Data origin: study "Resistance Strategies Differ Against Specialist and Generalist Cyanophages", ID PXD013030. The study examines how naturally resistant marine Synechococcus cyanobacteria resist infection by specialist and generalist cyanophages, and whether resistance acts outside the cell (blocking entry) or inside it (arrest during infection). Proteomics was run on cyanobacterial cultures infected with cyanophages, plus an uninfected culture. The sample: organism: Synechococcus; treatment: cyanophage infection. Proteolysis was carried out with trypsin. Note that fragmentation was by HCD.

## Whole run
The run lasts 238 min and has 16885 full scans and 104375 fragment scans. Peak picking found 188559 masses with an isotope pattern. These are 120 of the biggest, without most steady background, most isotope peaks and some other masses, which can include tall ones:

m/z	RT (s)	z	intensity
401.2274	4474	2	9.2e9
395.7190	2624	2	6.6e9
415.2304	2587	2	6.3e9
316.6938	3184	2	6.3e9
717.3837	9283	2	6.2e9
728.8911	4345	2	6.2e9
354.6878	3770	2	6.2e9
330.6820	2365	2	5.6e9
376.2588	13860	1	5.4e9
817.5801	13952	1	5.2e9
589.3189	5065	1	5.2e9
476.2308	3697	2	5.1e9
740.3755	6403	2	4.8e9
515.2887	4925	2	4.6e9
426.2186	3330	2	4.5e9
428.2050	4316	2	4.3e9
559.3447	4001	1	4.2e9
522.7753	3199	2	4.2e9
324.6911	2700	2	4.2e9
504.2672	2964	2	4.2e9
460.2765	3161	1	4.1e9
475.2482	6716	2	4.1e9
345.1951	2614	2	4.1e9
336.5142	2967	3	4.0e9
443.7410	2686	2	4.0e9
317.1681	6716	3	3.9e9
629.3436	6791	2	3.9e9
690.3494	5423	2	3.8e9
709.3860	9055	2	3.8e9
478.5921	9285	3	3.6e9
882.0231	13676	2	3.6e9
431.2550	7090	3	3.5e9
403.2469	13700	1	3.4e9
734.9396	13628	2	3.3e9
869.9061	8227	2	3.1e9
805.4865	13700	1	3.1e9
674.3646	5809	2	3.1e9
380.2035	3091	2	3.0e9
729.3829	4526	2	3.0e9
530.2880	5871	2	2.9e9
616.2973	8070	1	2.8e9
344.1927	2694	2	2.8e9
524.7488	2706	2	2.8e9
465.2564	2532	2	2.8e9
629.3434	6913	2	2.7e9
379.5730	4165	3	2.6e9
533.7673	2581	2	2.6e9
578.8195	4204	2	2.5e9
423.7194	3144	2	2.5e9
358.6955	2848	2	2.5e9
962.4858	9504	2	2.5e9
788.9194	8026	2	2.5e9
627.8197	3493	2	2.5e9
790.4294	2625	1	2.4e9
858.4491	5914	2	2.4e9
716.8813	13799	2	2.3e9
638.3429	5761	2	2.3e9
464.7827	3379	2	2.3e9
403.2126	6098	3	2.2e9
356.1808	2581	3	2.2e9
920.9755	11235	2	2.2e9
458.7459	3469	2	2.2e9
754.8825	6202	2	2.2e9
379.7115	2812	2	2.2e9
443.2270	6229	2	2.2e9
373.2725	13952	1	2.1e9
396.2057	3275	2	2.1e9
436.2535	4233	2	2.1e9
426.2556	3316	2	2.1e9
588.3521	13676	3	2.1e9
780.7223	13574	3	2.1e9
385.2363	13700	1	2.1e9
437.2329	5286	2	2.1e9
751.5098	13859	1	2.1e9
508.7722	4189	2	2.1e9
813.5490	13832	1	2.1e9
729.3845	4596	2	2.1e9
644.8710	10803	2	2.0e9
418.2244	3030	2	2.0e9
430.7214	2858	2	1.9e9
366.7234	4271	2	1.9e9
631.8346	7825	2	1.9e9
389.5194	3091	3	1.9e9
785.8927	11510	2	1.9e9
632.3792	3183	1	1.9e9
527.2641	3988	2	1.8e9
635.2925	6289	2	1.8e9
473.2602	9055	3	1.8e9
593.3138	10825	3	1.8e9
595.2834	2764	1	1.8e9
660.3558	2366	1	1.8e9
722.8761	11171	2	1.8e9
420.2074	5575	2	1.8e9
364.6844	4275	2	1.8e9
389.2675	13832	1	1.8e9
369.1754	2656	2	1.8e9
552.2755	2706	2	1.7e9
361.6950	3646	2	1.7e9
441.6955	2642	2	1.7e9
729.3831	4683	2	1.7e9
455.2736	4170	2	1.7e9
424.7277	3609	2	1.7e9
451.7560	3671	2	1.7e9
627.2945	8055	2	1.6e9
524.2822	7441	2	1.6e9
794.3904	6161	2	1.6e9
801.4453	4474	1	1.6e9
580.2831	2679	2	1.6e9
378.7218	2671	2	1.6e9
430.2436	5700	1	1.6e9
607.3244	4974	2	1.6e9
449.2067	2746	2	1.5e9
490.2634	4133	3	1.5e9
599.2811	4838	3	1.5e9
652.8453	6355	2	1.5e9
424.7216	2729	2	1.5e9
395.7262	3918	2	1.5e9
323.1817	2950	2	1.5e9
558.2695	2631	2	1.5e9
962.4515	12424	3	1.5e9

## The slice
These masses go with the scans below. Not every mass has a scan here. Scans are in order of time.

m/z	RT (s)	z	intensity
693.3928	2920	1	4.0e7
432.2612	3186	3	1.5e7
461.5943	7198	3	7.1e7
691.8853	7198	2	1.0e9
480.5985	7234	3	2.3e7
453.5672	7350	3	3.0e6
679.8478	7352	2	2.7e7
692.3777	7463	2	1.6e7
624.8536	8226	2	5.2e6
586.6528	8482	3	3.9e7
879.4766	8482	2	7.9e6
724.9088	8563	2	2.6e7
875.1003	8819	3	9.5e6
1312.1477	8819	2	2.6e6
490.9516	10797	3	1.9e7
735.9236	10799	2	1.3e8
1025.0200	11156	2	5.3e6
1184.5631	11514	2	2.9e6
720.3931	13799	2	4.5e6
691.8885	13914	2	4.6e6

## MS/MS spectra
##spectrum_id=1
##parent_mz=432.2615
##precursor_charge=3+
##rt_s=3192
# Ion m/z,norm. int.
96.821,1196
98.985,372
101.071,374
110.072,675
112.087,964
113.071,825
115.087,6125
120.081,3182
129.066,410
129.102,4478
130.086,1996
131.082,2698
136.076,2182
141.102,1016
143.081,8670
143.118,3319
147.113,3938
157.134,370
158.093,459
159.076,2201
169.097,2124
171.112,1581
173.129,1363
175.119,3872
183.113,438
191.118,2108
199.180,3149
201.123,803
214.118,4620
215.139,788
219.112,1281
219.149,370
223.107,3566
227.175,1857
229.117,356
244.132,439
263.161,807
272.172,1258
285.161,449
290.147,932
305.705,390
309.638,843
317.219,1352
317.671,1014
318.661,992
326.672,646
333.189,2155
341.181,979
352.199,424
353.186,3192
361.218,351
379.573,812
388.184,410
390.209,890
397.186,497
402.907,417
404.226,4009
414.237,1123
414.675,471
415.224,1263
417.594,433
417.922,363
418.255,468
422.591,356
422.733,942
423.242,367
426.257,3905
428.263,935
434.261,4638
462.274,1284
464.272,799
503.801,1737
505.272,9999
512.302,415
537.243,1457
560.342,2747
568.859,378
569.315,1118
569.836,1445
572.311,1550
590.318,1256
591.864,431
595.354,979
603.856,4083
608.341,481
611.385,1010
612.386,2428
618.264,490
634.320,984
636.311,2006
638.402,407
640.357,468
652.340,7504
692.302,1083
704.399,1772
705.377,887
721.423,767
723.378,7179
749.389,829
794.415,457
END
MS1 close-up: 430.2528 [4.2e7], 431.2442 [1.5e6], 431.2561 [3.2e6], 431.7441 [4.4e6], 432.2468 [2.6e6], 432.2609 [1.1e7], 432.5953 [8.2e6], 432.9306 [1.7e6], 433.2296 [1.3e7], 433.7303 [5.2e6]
What each peak is:
| m/z | ion |
|---|---|
| 175.119 | y1 |
| 272.172 | y2 |
| 568.859 | y10++ |
| 379.573 | y10+++ |
| 159.076 | b2 |
| 428.263 | b4 |
| 263.161 | b5++ |
| 638.402 | b6 |
| 434.261 | b9++ |
| 512.302 | b10++ |
| 158.093 | y1-NH3 |
| 569.315 | y5-NH3 |
| 285.161 | y5-NH3++ |
| 640.357 | y6-NH3 |
| 560.342 | y10-NH3++ |
| 603.856 | y11-NH3++ |
| 503.801 | b10-NH3++ |
| 131.082 | a2 |
| 426.257 | p-H2O+++ |
| 112.087 | immonium R-NH3 |
Interpretation: ASLRPIAGTRPR
Probability: 0.99

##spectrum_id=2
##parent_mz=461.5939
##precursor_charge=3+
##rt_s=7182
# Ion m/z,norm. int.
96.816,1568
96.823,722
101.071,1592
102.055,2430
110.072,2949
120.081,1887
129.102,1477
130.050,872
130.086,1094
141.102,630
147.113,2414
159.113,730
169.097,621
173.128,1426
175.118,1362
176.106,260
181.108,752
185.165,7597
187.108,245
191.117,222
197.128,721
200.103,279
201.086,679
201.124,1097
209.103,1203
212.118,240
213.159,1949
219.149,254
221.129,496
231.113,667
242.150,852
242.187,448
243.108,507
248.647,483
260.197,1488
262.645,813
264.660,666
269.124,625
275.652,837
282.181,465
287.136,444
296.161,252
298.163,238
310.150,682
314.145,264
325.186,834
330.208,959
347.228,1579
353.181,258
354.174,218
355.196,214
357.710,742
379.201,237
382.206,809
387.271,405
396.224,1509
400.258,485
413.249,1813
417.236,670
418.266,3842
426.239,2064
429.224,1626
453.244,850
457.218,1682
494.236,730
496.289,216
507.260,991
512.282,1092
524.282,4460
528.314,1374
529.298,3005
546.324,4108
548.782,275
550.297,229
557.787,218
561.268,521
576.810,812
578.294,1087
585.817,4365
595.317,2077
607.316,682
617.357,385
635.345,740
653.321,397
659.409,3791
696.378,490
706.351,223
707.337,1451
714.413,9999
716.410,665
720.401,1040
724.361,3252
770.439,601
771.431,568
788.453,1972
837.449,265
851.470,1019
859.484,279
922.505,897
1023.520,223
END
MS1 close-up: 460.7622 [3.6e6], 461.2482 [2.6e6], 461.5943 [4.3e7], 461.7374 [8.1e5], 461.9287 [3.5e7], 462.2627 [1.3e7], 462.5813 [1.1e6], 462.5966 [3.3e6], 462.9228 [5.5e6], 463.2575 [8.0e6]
What each peak is:
| m/z | ion |
|---|---|
| 147.113 | y1 |
| 260.197 | y2 |
| 347.228 | y3 |
| 418.266 | y4 |
| 546.324 | y5 |
| 659.409 | y6 |
| 330.208 | y6++ |
| 788.453 | y7 |
| 859.484 | y8 |
| 169.097 | b2 |
| 282.181 | b3 |
| 396.224 | b4 |
| 524.282 | b5 |
| 595.317 | b6 |
| 724.361 | b7 |
| 837.449 | b8 |
| 129.102 | y1-H2O |
| 130.086 | y1-NH3 |
| 242.187 | y2-H2O |
| 400.258 | y4-H2O |
| 201.124 | y4-NH3++ |
| 528.314 | y5-H2O |
| 529.298 | y5-NH3 |
| 264.660 | y5-H2O++ |
| 770.439 | y7-H2O |
| 771.431 | y7-NH3 |
| 379.201 | b4-NH3 |
| 507.260 | b5-NH3 |
| 578.294 | b6-NH3 |
| 706.351 | b7-H2O |
| 707.337 | b7-NH3 |
| 141.102 | a2 |
| 496.289 | a5 |
| 269.124 | QAS-H2O internal |
| 287.136 | QAS internal |
| 314.145 | NQA internal |
| 325.186 | PLN internal |
| 453.244 | PLNQ internal |
| 653.321 | PLNQAE internal |
| 101.071 | immonium Q |
| 102.055 | immonium E |
Interpretation: APLNQAEIQASIK
Probability: 0.99

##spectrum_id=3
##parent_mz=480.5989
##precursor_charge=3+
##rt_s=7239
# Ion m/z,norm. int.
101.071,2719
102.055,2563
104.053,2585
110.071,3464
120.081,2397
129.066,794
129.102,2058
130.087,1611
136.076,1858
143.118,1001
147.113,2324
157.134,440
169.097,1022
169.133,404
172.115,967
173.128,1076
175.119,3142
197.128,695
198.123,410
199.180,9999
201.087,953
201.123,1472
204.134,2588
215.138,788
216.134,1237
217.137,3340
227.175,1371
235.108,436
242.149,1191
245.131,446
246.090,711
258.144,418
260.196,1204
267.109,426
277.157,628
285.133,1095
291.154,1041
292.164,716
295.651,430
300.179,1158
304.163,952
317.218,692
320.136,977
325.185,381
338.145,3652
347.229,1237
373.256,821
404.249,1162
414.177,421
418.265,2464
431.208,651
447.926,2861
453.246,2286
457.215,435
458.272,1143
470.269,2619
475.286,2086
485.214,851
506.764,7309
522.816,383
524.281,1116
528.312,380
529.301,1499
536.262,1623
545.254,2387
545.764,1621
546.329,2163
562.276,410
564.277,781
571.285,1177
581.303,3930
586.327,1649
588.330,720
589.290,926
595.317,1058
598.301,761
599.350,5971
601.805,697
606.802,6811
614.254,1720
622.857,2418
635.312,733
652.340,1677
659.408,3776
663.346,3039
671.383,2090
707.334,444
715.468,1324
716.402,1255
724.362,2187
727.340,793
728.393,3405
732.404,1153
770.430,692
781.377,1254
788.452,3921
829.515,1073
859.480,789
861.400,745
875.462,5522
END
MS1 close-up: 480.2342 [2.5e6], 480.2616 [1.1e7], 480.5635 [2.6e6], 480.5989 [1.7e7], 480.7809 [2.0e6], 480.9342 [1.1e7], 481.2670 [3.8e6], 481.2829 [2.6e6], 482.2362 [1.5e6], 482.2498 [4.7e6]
Against scan 2, the neutral mass is about 57.01 Da heavier. Recurring here: scan 2's y1, y2, y3, y4, y5, y6, y7 and y8. Moved by the same mass: scan 2's b4 to 453.246, b5 to 581.303, b6 to 652.340, b7 to 781.377.
What each peak is:
| m/z | ion |
|---|---|
| 147.113 | y1 |
| 260.196 | y2 |
| 347.229 | y3 |
| 418.265 | y4 |
| 546.329 | y5 |
| 659.408 | y6 |
| 788.452 | y7 |
| 859.480 | y8 |
| 129.066 | b1 |
| 453.246 | b4 |
| 581.303 | b5 |
| 652.340 | b6 |
| 781.377 | b7 |
| 129.102 | y1-H2O |
| 130.087 | y1-NH3 |
| 201.123 | y4-NH3++ |
| 528.312 | y5-H2O |
| 529.301 | y5-NH3 |
| 770.430 | y7-H2O |
| 564.277 | b5-NH3 |
| 635.312 | b6-NH3 |
| 101.071 | a1 |
| 198.123 | a2 |
| 325.185 | PLN internal |
| 524.281 | PLNQA internal |
| 102.055 | immonium E |
Interpretation: [Carbamidomethyl]-APLNQAEIQASIK
Probability: 0.60
Could also be: something else [0.40]

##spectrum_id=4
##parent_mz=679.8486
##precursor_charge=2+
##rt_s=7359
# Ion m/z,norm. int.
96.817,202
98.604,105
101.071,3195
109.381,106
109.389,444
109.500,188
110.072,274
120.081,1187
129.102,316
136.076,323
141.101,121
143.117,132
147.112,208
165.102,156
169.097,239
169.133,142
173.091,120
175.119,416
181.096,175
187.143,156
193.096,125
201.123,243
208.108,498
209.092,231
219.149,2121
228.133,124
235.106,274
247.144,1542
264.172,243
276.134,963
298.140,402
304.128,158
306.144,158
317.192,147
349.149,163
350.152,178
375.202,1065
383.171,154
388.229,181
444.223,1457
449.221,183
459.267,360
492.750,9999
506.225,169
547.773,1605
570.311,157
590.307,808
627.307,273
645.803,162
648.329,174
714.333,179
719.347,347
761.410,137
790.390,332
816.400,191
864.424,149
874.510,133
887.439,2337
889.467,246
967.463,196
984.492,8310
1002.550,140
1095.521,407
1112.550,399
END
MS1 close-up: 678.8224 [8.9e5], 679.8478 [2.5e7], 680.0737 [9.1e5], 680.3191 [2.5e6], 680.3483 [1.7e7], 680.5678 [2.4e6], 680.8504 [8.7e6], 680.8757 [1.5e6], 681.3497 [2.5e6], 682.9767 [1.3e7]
What each peak is:
| m/z | ion |
|---|---|
| 175.119 | y1 |
| 317.192 | y3 |
| 388.229 | y4 |
| 459.267 | y5 |
| 590.307 | y6 |
| 719.347 | y7 |
| 790.390 | y8 |
| 887.439 | y9 |
| 444.223 | y9++ |
| 984.492 | y10 |
| 492.750 | y10++ |
| 1112.550 | y11 |
| 247.144 | b2 |
| 375.202 | b3 |
| 967.463 | y10-NH3 |
| 547.773 | y11-H2O++ |
| 1095.521 | b11-H2O |
| 219.149 | a2 |
| 141.101 | PA-CO internal |
| 169.097 | PA internal |
| 276.134 | FQ internal |
| 298.140 | PAE internal |
| 101.071 | immonium Q |
| 120.081 | immonium F |
Interpretation: VFQPPAEMAAAAR
Probability: 0.99

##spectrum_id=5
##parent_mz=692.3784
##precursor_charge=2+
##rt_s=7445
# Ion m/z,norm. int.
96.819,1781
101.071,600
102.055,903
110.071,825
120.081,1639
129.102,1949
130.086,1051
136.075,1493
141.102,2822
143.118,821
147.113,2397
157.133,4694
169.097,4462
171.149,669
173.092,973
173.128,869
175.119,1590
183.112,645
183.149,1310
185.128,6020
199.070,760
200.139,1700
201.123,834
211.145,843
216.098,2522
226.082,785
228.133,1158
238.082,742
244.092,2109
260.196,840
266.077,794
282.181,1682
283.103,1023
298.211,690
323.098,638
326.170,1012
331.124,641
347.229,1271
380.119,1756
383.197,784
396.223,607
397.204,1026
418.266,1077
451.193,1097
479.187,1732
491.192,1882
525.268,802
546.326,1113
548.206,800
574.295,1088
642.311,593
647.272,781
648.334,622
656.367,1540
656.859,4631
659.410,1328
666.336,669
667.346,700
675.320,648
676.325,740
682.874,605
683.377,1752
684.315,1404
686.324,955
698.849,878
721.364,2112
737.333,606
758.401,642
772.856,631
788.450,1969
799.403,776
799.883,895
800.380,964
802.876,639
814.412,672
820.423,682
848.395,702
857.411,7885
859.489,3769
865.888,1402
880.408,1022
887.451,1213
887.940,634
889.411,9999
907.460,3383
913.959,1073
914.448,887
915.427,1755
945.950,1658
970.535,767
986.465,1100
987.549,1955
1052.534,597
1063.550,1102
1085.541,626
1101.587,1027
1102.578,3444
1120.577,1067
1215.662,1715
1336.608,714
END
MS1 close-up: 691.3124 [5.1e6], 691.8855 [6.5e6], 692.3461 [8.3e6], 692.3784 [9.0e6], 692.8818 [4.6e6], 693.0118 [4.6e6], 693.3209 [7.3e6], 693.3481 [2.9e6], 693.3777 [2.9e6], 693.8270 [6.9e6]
Against scan 2, the neutral mass is about 0.98 Da heavier. The peaks in common include that scan's y1, y2, y3, y4, y5, y6, y7 and y8. Moved by the same mass: that scan's b4 to 397.204, b5 to 525.268.
What each peak is:
| m/z | ion |
|---|---|
| 147.113 | y1 |
| 260.196 | y2 |
| 347.229 | y3 |
| 418.266 | y4 |
| 546.326 | y5 |
| 659.410 | y6 |
| 788.450 | y7 |
| 859.489 | y8 |
| 987.549 | y9 |
| 1102.578 | y10 |
| 1215.662 | y11 |
| 656.859 | y12++ |
| 169.097 | b2 |
| 282.181 | b3 |
| 397.204 | b4 |
| 525.268 | b5 |
| 129.102 | y1-H2O |
| 130.086 | y1-NH3 |
| 1085.541 | y10-NH3 |
| 820.423 | b8-H2O |
| 141.102 | a2 |
| 683.377 | p-H2O++ |
| 326.170 | PLN[Deamidated] internal |
| 101.071 | immonium Q |
| 102.055 | immonium E |
Interpretation: APLN[Deamidated]QAEIQASIK
Probability: 0.95

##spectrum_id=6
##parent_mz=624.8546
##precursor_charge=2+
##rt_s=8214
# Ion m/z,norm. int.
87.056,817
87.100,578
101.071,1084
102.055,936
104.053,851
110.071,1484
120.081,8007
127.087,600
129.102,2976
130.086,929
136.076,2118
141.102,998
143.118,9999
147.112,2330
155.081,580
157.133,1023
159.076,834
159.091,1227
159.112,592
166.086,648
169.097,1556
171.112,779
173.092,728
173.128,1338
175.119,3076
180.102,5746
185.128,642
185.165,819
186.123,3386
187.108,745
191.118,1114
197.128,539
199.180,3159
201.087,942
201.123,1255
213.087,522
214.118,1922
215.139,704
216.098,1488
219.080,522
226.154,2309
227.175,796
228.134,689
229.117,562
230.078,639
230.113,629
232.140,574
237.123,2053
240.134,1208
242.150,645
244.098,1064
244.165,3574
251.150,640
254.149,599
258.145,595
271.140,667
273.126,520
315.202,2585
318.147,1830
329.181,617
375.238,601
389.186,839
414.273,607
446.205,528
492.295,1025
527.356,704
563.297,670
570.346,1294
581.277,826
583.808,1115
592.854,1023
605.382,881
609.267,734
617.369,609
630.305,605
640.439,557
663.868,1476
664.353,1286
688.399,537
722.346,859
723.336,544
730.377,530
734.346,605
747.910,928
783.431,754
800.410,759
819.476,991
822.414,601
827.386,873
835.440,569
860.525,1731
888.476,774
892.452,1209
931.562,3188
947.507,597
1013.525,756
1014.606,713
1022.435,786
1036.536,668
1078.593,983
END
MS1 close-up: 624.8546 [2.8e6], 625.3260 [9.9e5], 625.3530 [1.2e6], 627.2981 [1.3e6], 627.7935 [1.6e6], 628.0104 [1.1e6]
What each peak is:
| m/z | ion |
|---|---|
| 147.112 | y1 |
| 244.165 | y2 |
| 315.202 | y3 |
| 414.273 | y4 |
| 527.356 | y5 |
| 640.439 | y6 |
| 860.525 | y8 |
| 931.562 | y9 |
| 1078.593 | y10 |
| 171.112 | b1 |
| 318.147 | b2 |
| 389.186 | b3 |
| 446.205 | b4 |
| 609.267 | b5 |
| 722.346 | b6 |
| 835.440 | b7 |
| 129.102 | y1-H2O |
| 130.086 | y1-NH3 |
| 226.154 | y2-H2O |
| 254.149 | b2-CH4SO |
| 143.118 | a1 |
| 581.277 | a5 |
| 592.854 | p-CH4SO++ |
| 104.053 | immonium M |
| 136.076 | immonium Y |
Interpretation: [Carbamidomethyl]-LM[Oxidation]AGYILVAPK
Probability: 0.90

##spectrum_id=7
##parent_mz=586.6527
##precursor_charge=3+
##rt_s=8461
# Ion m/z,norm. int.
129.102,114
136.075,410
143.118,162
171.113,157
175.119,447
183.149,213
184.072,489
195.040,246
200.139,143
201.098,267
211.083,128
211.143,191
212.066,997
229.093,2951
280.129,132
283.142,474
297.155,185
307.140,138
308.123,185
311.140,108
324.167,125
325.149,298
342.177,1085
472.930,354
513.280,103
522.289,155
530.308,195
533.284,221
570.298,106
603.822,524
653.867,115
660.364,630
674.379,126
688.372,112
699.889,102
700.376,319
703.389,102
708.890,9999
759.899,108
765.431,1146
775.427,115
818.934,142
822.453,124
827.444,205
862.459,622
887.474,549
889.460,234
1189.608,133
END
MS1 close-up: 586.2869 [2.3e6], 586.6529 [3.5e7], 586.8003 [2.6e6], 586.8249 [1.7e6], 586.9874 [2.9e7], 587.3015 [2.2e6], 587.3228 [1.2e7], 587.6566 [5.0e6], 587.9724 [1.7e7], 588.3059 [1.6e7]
What each peak is:
| m/z | ion |
|---|---|
| 175.119 | y1 |
| 533.284 | y4 |
| 887.474 | y8 |
| 522.289 | y9++ |
| 603.822 | y10++ |
| 660.364 | y11++ |
| 708.890 | y12++ |
| 472.930 | y12+++ |
| 765.431 | y13++ |
| 822.453 | y14++ |
| 229.093 | b2 |
| 342.177 | b3 |
| 513.280 | b9++ |
| 1189.608 | y10-NH3 |
| 699.889 | y12-H2O++ |
| 700.376 | y12-NH3++ |
| 211.083 | b2-H2O |
| 212.066 | b2-NH3 |
| 324.167 | b3-H2O |
| 325.149 | b3-NH3 |
| 201.098 | a2 |
| 143.118 | GI-CO internal |
| 171.113 | GI internal |
| 183.149 | LP-CO internal |
| 211.143 | LP internal |
| 530.308 | PLYR internal |
| 136.075 | immonium Y |
Interpretation: NNLPLYRPGISPNFR
Probability: 0.99

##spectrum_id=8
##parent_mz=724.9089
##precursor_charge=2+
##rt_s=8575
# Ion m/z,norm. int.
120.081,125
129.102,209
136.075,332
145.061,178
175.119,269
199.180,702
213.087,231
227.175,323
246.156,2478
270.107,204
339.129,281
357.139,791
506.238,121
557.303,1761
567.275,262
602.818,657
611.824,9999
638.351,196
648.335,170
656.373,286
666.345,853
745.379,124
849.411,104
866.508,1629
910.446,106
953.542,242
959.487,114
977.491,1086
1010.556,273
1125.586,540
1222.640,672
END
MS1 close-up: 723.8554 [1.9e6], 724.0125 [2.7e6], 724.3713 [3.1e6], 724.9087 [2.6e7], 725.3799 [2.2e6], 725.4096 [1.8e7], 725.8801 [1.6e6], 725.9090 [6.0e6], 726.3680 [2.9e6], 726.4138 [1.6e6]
What each peak is:
| m/z | ion |
|---|---|
| 175.119 | y1 |
| 246.156 | y2 |
| 557.303 | y5 |
| 656.373 | y6 |
| 866.508 | y8 |
| 953.542 | y9 |
| 1010.556 | y10 |
| 1125.586 | y11 |
| 1222.640 | y12 |
| 611.824 | y12++ |
| 227.175 | b2 |
| 602.818 | y12-H2O++ |
| 199.180 | a2 |
| 145.061 | GS internal |
| 213.087 | PN[Deamidated] internal |
| 270.107 | PN[Deamidated]G internal |
| 357.139 | PN[Deamidated]GS internal |
| 567.275 | PN[Deamidated]GSPL internal |
Interpretation: LLPN[Deamidated]GSPLVPVDAR
Probability: 0.99

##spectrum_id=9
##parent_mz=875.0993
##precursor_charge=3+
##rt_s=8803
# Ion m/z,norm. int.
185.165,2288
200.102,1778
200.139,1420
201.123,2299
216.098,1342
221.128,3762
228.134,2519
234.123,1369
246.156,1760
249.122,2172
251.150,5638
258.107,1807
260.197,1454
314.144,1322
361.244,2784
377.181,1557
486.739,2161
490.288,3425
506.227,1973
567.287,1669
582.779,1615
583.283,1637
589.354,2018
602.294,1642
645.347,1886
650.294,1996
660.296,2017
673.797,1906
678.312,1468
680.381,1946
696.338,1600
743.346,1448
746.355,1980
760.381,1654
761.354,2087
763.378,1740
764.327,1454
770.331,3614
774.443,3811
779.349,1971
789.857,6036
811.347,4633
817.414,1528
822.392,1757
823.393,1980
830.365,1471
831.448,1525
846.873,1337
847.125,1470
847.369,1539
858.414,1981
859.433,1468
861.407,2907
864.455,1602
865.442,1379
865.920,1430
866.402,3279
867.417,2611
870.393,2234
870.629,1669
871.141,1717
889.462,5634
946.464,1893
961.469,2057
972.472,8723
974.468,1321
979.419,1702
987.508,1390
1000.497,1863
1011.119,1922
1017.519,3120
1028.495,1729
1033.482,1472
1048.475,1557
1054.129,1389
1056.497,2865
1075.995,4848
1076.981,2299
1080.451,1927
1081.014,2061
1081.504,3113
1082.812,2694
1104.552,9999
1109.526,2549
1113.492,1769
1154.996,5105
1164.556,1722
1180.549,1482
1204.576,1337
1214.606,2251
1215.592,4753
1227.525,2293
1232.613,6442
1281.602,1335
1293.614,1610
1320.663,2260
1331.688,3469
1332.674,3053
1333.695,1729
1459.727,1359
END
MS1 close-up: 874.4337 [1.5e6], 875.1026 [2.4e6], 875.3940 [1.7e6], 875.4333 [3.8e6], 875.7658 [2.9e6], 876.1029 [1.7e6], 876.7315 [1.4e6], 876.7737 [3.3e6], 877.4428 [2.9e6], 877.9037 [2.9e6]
What each peak is:
| m/z | ion |
|---|---|
| 260.197 | y2 |
| 361.244 | y3 |
| 490.288 | y4 |
| 589.354 | y5 |
| 774.443 | y7 |
| 889.462 | y8 |
| 1017.519 | y9 |
| 1104.552 | y10 |
| 1232.613 | y11 |
| 1331.688 | y12 |
| 1459.727 | y13 |
| 249.122 | b2 |
| 377.181 | b3 |
| 506.227 | b4 |
| 678.312 | b6 |
| 779.349 | b7 |
| 866.402 | b8 |
| 1164.556 | b11 |
| 1000.497 | y9-NH3 |
| 1214.606 | y11-H2O |
| 1215.592 | y11-NH3 |
| 660.296 | b6-H2O |
| 761.354 | b7-H2O |
| 961.469 | b9-H2O |
| 221.128 | a2 |
| 314.144 | NAQ internal |
Interpretation: TFQETATSLNAQVQSQDGQVETLK
Probability: 0.99

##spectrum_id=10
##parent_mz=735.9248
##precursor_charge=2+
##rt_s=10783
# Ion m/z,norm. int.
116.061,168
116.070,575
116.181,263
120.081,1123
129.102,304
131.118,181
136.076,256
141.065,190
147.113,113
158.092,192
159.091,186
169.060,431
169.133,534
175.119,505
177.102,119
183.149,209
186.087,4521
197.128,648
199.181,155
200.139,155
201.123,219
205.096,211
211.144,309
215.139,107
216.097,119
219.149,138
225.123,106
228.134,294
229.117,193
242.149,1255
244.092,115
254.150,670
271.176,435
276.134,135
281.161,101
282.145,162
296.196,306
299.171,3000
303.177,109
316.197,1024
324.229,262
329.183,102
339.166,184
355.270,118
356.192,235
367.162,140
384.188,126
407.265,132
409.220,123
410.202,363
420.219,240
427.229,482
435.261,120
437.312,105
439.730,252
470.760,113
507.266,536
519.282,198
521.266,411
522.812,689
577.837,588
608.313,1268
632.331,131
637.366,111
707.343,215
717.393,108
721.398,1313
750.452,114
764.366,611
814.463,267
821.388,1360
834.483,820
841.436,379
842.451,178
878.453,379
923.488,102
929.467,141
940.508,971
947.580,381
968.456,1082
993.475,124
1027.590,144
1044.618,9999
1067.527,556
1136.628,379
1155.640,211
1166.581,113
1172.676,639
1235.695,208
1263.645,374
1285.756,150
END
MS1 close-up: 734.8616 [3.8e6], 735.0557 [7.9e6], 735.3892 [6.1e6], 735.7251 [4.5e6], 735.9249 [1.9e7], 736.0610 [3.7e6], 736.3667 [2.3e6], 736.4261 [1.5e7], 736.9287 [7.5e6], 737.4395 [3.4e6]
What each peak is:
| m/z | ion |
|---|---|
| 175.119 | y1 |
| 303.177 | y2 |
| 507.266 | y4 |
| 608.313 | y5 |
| 721.398 | y6 |
| 834.483 | y7 |
| 1044.618 | y9 |
| 522.812 | y9++ |
| 1172.676 | y10 |
| 1285.756 | y11 |
| 186.087 | b2 |
| 299.171 | b3 |
| 427.229 | b4 |
| 637.366 | b6 |
| 750.452 | b7 |
| 1027.590 | y9-NH3 |
| 1155.640 | y10-NH3 |
| 577.837 | y10-H2O++ |
| 169.060 | b2-NH3 |
| 281.161 | b3-H2O |
| 282.145 | b3-NH3 |
| 409.220 | b4-H2O |
| 410.202 | b4-NH3 |
| 158.092 | a2 |
| 271.176 | a3 |
| 177.102 | GF-CO internal |
| 183.149 | PL-CO internal |
| 197.128 | IT-H2O internal |
| 200.139 | NL-CO internal |
| 205.096 | GF internal |
| 211.144 | PL internal |
| 215.139 | IT internal |
| 228.134 | NL internal |
| 242.149 | LQ internal |
| 276.134 | FQ internal |
| 324.229 | PLL internal |
| 356.192 | NLQ internal |
| 437.312 | PLLI internal |
| 120.081 | immonium F |
Interpretation: ANLQPLLITGFQR
Probability: 0.99
Apparently also in the isolation window: KLIDQDQVPVVFGGWTSASR, charge 3, m/z 735.06; its peaks: b3 355.270, y4 420.219, y5 521.266, y6 707.343, y7 764.366, y8 821.388, b7 841.436, b8 940.508, y9 968.456, y10 1067.527, b10 1136.628, b11 1235.695, y12 1263.645

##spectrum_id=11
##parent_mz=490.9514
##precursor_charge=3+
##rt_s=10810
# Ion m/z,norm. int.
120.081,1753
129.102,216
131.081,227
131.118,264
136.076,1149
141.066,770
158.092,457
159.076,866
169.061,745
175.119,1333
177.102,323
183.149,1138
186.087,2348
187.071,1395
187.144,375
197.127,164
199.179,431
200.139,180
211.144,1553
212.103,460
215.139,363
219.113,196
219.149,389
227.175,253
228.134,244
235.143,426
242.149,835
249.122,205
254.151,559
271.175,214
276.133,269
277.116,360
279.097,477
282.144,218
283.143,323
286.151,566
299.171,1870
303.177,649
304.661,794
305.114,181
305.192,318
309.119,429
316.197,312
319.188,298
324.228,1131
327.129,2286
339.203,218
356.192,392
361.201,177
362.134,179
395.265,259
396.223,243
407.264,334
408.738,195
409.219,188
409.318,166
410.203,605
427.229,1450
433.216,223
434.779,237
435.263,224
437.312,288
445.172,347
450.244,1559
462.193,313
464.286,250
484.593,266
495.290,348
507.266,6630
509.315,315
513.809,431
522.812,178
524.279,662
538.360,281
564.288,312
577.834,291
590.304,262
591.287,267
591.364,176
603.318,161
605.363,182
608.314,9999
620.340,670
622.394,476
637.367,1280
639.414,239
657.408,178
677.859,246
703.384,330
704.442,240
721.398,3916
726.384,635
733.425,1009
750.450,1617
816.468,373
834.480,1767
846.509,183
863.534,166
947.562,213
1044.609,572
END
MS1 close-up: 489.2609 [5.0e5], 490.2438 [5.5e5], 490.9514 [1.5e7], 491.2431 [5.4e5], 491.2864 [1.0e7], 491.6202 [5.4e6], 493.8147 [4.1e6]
The same neutral mass as scan 10, at another charge and at about the same time. The peaks in common include scan 10's y1, y2, y4, y5, y6, y7, y9 and y9++.
What each peak is:
| m/z | ion |
|---|---|
| 175.119 | y1 |
| 303.177 | y2 |
| 450.244 | y3 |
| 507.266 | y4 |
| 608.314 | y5 |
| 304.661 | y5++ |
| 721.398 | y6 |
| 361.201 | y6++ |
| 834.480 | y7 |
| 947.562 | y8 |
| 1044.609 | y9 |
| 522.812 | y9++ |
| 186.087 | b2 |
| 299.171 | b3 |
| 427.229 | b4 |
| 524.279 | b5 |
| 637.367 | b6 |
| 750.450 | b7 |
| 863.534 | b8 |
| 286.151 | y2-NH3 |
| 433.216 | y3-NH3 |
| 590.304 | y5-H2O |
| 591.287 | y5-NH3 |
| 703.384 | y6-H2O |
| 816.468 | y7-H2O |
| 408.738 | y7-H2O++ |
| 513.809 | y9-H2O++ |
| 577.834 | y10-H2O++ |
| 169.061 | b2-NH3 |
| 282.144 | b3-NH3 |
| 409.219 | b4-H2O |
| 410.203 | b4-NH3 |
| 620.340 | b6-NH3 |
| 733.425 | b7-NH3 |
| 846.509 | b8-NH3 |
| 158.092 | a2 |
| 271.175 | a3 |
| 131.081 | TG-CO internal |
| 141.066 | TG-H2O internal |
| 159.076 | TG internal |
| 183.149 | PL-CO internal |
| 187.144 | IT-CO internal |
| 197.127 | IT-H2O internal |
| 199.179 | LL-CO internal |
| 200.139 | NL-CO internal |
| 211.144 | PL internal |
| 215.139 | IT internal |
| 227.175 | LL internal |
| 228.134 | NL internal |
| 242.149 | LQ internal |
| 276.133 | FQ internal |
| 324.228 | PLL internal |
| 339.203 | LQP internal |
| 356.192 | NLQ internal |
| 437.312 | PLLI internal |
| 538.360 | PLLIT internal |
| 120.081 | immonium F |
Interpretation: ANLQPLLITGFQR
Probability: 0.99

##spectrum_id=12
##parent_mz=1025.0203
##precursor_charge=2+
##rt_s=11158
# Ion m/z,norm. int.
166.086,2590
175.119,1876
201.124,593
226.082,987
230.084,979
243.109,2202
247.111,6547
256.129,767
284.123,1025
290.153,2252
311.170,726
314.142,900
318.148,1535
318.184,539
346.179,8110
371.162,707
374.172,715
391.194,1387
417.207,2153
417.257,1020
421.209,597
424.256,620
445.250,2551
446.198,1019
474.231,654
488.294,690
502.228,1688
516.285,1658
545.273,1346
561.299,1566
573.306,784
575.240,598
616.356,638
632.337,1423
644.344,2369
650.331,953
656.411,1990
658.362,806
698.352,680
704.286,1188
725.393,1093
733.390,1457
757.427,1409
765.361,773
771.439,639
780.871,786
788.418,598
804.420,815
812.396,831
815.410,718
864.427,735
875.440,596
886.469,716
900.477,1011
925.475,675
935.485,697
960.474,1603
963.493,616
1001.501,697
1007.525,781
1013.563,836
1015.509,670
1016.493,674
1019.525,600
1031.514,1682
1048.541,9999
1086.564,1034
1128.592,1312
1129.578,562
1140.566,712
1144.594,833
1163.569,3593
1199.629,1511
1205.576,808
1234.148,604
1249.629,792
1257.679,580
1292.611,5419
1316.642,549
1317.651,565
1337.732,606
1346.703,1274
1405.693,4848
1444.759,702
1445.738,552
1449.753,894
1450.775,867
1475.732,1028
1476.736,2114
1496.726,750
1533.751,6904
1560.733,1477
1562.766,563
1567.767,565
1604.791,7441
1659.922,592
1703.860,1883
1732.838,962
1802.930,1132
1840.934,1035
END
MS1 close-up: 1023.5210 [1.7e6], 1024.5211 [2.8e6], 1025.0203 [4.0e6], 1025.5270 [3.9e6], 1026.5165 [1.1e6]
What each peak is:
| m/z | ion |
|---|---|
| 175.119 | y1 |
| 391.194 | y3 |
| 561.299 | y5 |
| 632.337 | y6 |
| 733.390 | y7 |
| 804.420 | y8 |
| 1048.541 | y10 |
| 1163.569 | y11 |
| 1292.611 | y12 |
| 1405.693 | y13 |
| 1476.736 | y14 |
| 1533.751 | y15 |
| 1604.791 | y16 |
| 1703.860 | y17 |
| 1802.930 | y18 |
| 247.111 | b2 |
| 346.179 | b3 |
| 445.250 | b4 |
| 516.285 | b5 |
| 573.306 | b6 |
| 644.344 | b7 |
| 757.427 | b8 |
| 886.469 | b9 |
| 1001.501 | b10 |
| 1031.514 | y10-NH3 |
| 318.184 | a3 |
| 488.294 | a5 |
| 201.124 | LS internal |
| 545.273 | PFATAG internal |
Interpretation: VM[Oxidation]VVAGALEDPFATAGLSER
Probability: 0.99

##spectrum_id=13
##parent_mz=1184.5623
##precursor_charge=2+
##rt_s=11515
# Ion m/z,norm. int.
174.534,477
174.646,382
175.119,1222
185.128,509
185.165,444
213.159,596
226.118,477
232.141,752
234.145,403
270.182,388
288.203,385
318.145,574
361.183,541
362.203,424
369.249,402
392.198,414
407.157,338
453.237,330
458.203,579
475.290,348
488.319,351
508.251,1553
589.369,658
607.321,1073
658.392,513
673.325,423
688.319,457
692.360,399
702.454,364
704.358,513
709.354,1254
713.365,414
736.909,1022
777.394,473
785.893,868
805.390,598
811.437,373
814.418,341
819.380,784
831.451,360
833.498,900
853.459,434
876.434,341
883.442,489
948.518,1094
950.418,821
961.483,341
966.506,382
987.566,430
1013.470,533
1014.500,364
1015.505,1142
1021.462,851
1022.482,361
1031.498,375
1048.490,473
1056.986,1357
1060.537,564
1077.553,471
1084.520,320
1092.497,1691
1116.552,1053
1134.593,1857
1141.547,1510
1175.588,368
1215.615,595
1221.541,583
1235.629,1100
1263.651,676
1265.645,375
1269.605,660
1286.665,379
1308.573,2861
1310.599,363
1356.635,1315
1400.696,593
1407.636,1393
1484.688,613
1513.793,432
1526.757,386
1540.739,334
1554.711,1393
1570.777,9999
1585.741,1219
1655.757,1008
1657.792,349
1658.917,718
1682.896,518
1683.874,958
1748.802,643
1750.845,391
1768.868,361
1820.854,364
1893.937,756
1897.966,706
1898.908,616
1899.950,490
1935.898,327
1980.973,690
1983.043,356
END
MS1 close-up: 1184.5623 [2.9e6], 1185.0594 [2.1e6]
What each peak is:
| m/z | ion |
|---|---|
| 234.145 | y2 |
| 362.203 | y3 |
| 475.290 | y4 |
| 704.358 | y6 |
| 819.380 | y7 |
| 950.418 | y8 |
| 1021.462 | y9 |
| 1092.497 | y10 |
| 1221.541 | y11 |
| 1308.573 | y12 |
| 1407.636 | y13 |
| 1554.711 | y14 |
| 1655.757 | y15 |
| 1056.986 | y19++ |
| 185.128 | b2 |
| 713.365 | b7 |
| 814.418 | b8 |
| 961.483 | b9 |
| 1750.845 | y16-H2O |
| 1400.696 | b14-H2O |
| 458.203 | PSC[Carbamidomethyl]L internal |
Interpretation: ALAPSC[Carbamidomethyl]LTFVSEAAMDNDIQSK
Probability: 0.99

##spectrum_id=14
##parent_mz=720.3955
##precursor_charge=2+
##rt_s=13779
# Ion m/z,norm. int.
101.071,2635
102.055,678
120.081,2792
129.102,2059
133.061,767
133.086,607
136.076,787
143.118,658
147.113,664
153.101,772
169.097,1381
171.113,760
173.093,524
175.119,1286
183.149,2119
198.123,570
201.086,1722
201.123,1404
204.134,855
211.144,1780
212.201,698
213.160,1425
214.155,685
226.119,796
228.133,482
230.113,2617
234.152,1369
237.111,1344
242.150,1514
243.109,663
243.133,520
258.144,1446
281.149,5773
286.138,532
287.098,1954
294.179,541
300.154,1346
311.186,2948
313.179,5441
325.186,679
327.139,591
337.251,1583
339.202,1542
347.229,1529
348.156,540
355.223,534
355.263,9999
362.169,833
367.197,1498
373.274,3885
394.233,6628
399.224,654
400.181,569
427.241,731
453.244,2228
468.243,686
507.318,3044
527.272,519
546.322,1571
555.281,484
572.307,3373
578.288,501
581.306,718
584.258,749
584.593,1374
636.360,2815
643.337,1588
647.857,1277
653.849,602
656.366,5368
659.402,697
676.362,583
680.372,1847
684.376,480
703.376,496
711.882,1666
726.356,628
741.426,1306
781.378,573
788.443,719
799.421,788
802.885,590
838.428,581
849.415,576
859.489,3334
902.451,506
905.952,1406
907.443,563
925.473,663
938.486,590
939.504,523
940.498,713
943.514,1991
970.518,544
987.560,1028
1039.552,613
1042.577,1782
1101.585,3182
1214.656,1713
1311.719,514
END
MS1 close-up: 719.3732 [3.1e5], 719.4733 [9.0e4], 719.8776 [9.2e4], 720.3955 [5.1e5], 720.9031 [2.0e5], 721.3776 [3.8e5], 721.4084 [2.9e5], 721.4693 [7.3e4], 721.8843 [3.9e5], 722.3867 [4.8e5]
Against scan 2, the neutral mass is about 57.02 Da heavier. Shared peaks include that scan's y1, y3, y5, y6, y7 and y8. Moved by the same mass: scan 2's b2 to 226.119, b3 to 339.202, b4 to 453.244, b5 to 581.306, b7 to 781.378.
What each peak is:
| m/z | ion |
|---|---|
| 147.113 | y1 |
| 347.229 | y3 |
| 546.322 | y5 |
| 659.402 | y6 |
| 788.443 | y7 |
| 859.489 | y8 |
| 987.560 | y9 |
| 1101.585 | y10 |
| 1214.656 | y11 |
| 1311.719 | y12 |
| 656.366 | y12++ |
| 226.119 | b2 |
| 339.202 | b3 |
| 453.244 | b4 |
| 581.306 | b5 |
| 781.378 | b7 |
| 129.102 | y1-H2O |
| 970.518 | y9-NH3 |
| 647.857 | y12-NH3++ |
| 101.071 | a1 |
| 198.123 | a2 |
| 711.882 | p-NH3++ |
| 325.186 | PLN internal |
| 102.055 | immonium E |
Interpretation: [Carbamidomethyl]-APLNQAEIQASIK
Probability: 0.90

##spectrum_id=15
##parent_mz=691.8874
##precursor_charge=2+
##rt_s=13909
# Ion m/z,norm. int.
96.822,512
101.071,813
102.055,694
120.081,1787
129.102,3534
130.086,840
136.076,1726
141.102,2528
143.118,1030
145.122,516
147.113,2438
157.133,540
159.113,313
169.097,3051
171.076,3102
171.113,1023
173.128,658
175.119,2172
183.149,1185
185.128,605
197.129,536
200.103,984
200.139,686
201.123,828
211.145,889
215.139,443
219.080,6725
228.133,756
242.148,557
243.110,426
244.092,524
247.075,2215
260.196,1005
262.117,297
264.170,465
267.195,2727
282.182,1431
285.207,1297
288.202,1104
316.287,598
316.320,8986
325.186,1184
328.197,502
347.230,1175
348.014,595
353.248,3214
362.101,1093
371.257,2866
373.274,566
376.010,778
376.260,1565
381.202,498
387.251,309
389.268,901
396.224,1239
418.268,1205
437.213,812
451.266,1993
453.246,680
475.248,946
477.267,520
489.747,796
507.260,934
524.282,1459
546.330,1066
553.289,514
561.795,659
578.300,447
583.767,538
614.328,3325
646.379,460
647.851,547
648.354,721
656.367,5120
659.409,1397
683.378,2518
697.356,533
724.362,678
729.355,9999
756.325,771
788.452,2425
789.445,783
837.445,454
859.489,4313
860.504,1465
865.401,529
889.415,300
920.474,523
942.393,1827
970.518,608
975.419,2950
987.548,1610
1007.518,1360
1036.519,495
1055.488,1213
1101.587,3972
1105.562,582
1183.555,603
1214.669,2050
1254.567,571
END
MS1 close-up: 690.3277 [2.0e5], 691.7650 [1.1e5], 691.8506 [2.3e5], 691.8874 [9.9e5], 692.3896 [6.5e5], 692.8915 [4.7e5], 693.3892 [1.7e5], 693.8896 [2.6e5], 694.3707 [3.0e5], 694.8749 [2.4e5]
Same neutral mass as scan 2, at another charge, but 112 min later. Recurring here: scan 2's y1, y2, y3, y4, y5, y6, y7 and y8.
What each peak is:
| m/z | ion |
|---|---|
| 147.113 | y1 |
| 260.196 | y2 |
| 347.230 | y3 |
| 418.268 | y4 |
| 546.330 | y5 |
| 659.409 | y6 |
| 788.452 | y7 |
| 859.489 | y8 |
| 987.548 | y9 |
| 1101.587 | y10 |
| 1214.669 | y11 |
| 656.367 | y12++ |
| 169.097 | b2 |
| 282.182 | b3 |
| 396.224 | b4 |
| 524.282 | b5 |
| 724.362 | b7 |
| 837.445 | b8 |
| 129.102 | y1-H2O |
| 130.086 | y1-NH3 |
| 970.518 | y9-NH3 |
| 647.851 | y12-NH3++ |
| 264.170 | b3-H2O |
| 507.260 | b5-NH3 |
| 1105.562 | b11-H2O |
| 141.102 | a2 |
| 683.378 | p-NH3++ |
| 325.186 | PLN internal |
| 453.246 | PLNQ internal |
| 101.071 | immonium Q |
| 102.055 | immonium E |
| 648.354 | y12-NH3++ M+1 |
Interpretation: APLNQAEIQASIK
Probability: 0.99

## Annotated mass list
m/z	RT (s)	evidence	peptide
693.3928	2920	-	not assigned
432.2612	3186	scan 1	ASLRPIAGTRPR
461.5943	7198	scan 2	APLNQAEIQASIK
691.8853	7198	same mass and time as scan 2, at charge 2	APLNQAEIQASIK
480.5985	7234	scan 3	[Carbamidomethyl]-APLNQAEIQASIK (uncertain)
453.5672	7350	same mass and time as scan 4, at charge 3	VFQPPAEMAAAAR
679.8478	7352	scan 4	VFQPPAEMAAAAR
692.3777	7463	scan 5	APLN[Deamidated]QAEIQASIK
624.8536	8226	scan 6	[Carbamidomethyl]-LM[Oxidation]AGYILVAPK
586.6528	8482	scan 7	NNLPLYRPGISPNFR
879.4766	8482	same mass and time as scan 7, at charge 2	NNLPLYRPGISPNFR
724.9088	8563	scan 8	LLPN[Deamidated]GSPLVPVDAR
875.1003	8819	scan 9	TFQETATSLNAQVQSQDGQVETLK
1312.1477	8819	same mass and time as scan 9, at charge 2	TFQETATSLNAQVQSQDGQVETLK
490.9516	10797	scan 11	ANLQPLLITGFQR
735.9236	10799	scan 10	ANLQPLLITGFQR
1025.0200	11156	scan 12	VM[Oxidation]VVAGALEDPFATAGLSER
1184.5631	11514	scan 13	ALAPSC[Carbamidomethyl]LTFVSEAAMDNDIQSK
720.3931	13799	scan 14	[Carbamidomethyl]-APLNQAEIQASIK
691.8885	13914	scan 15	APLNQAEIQASIK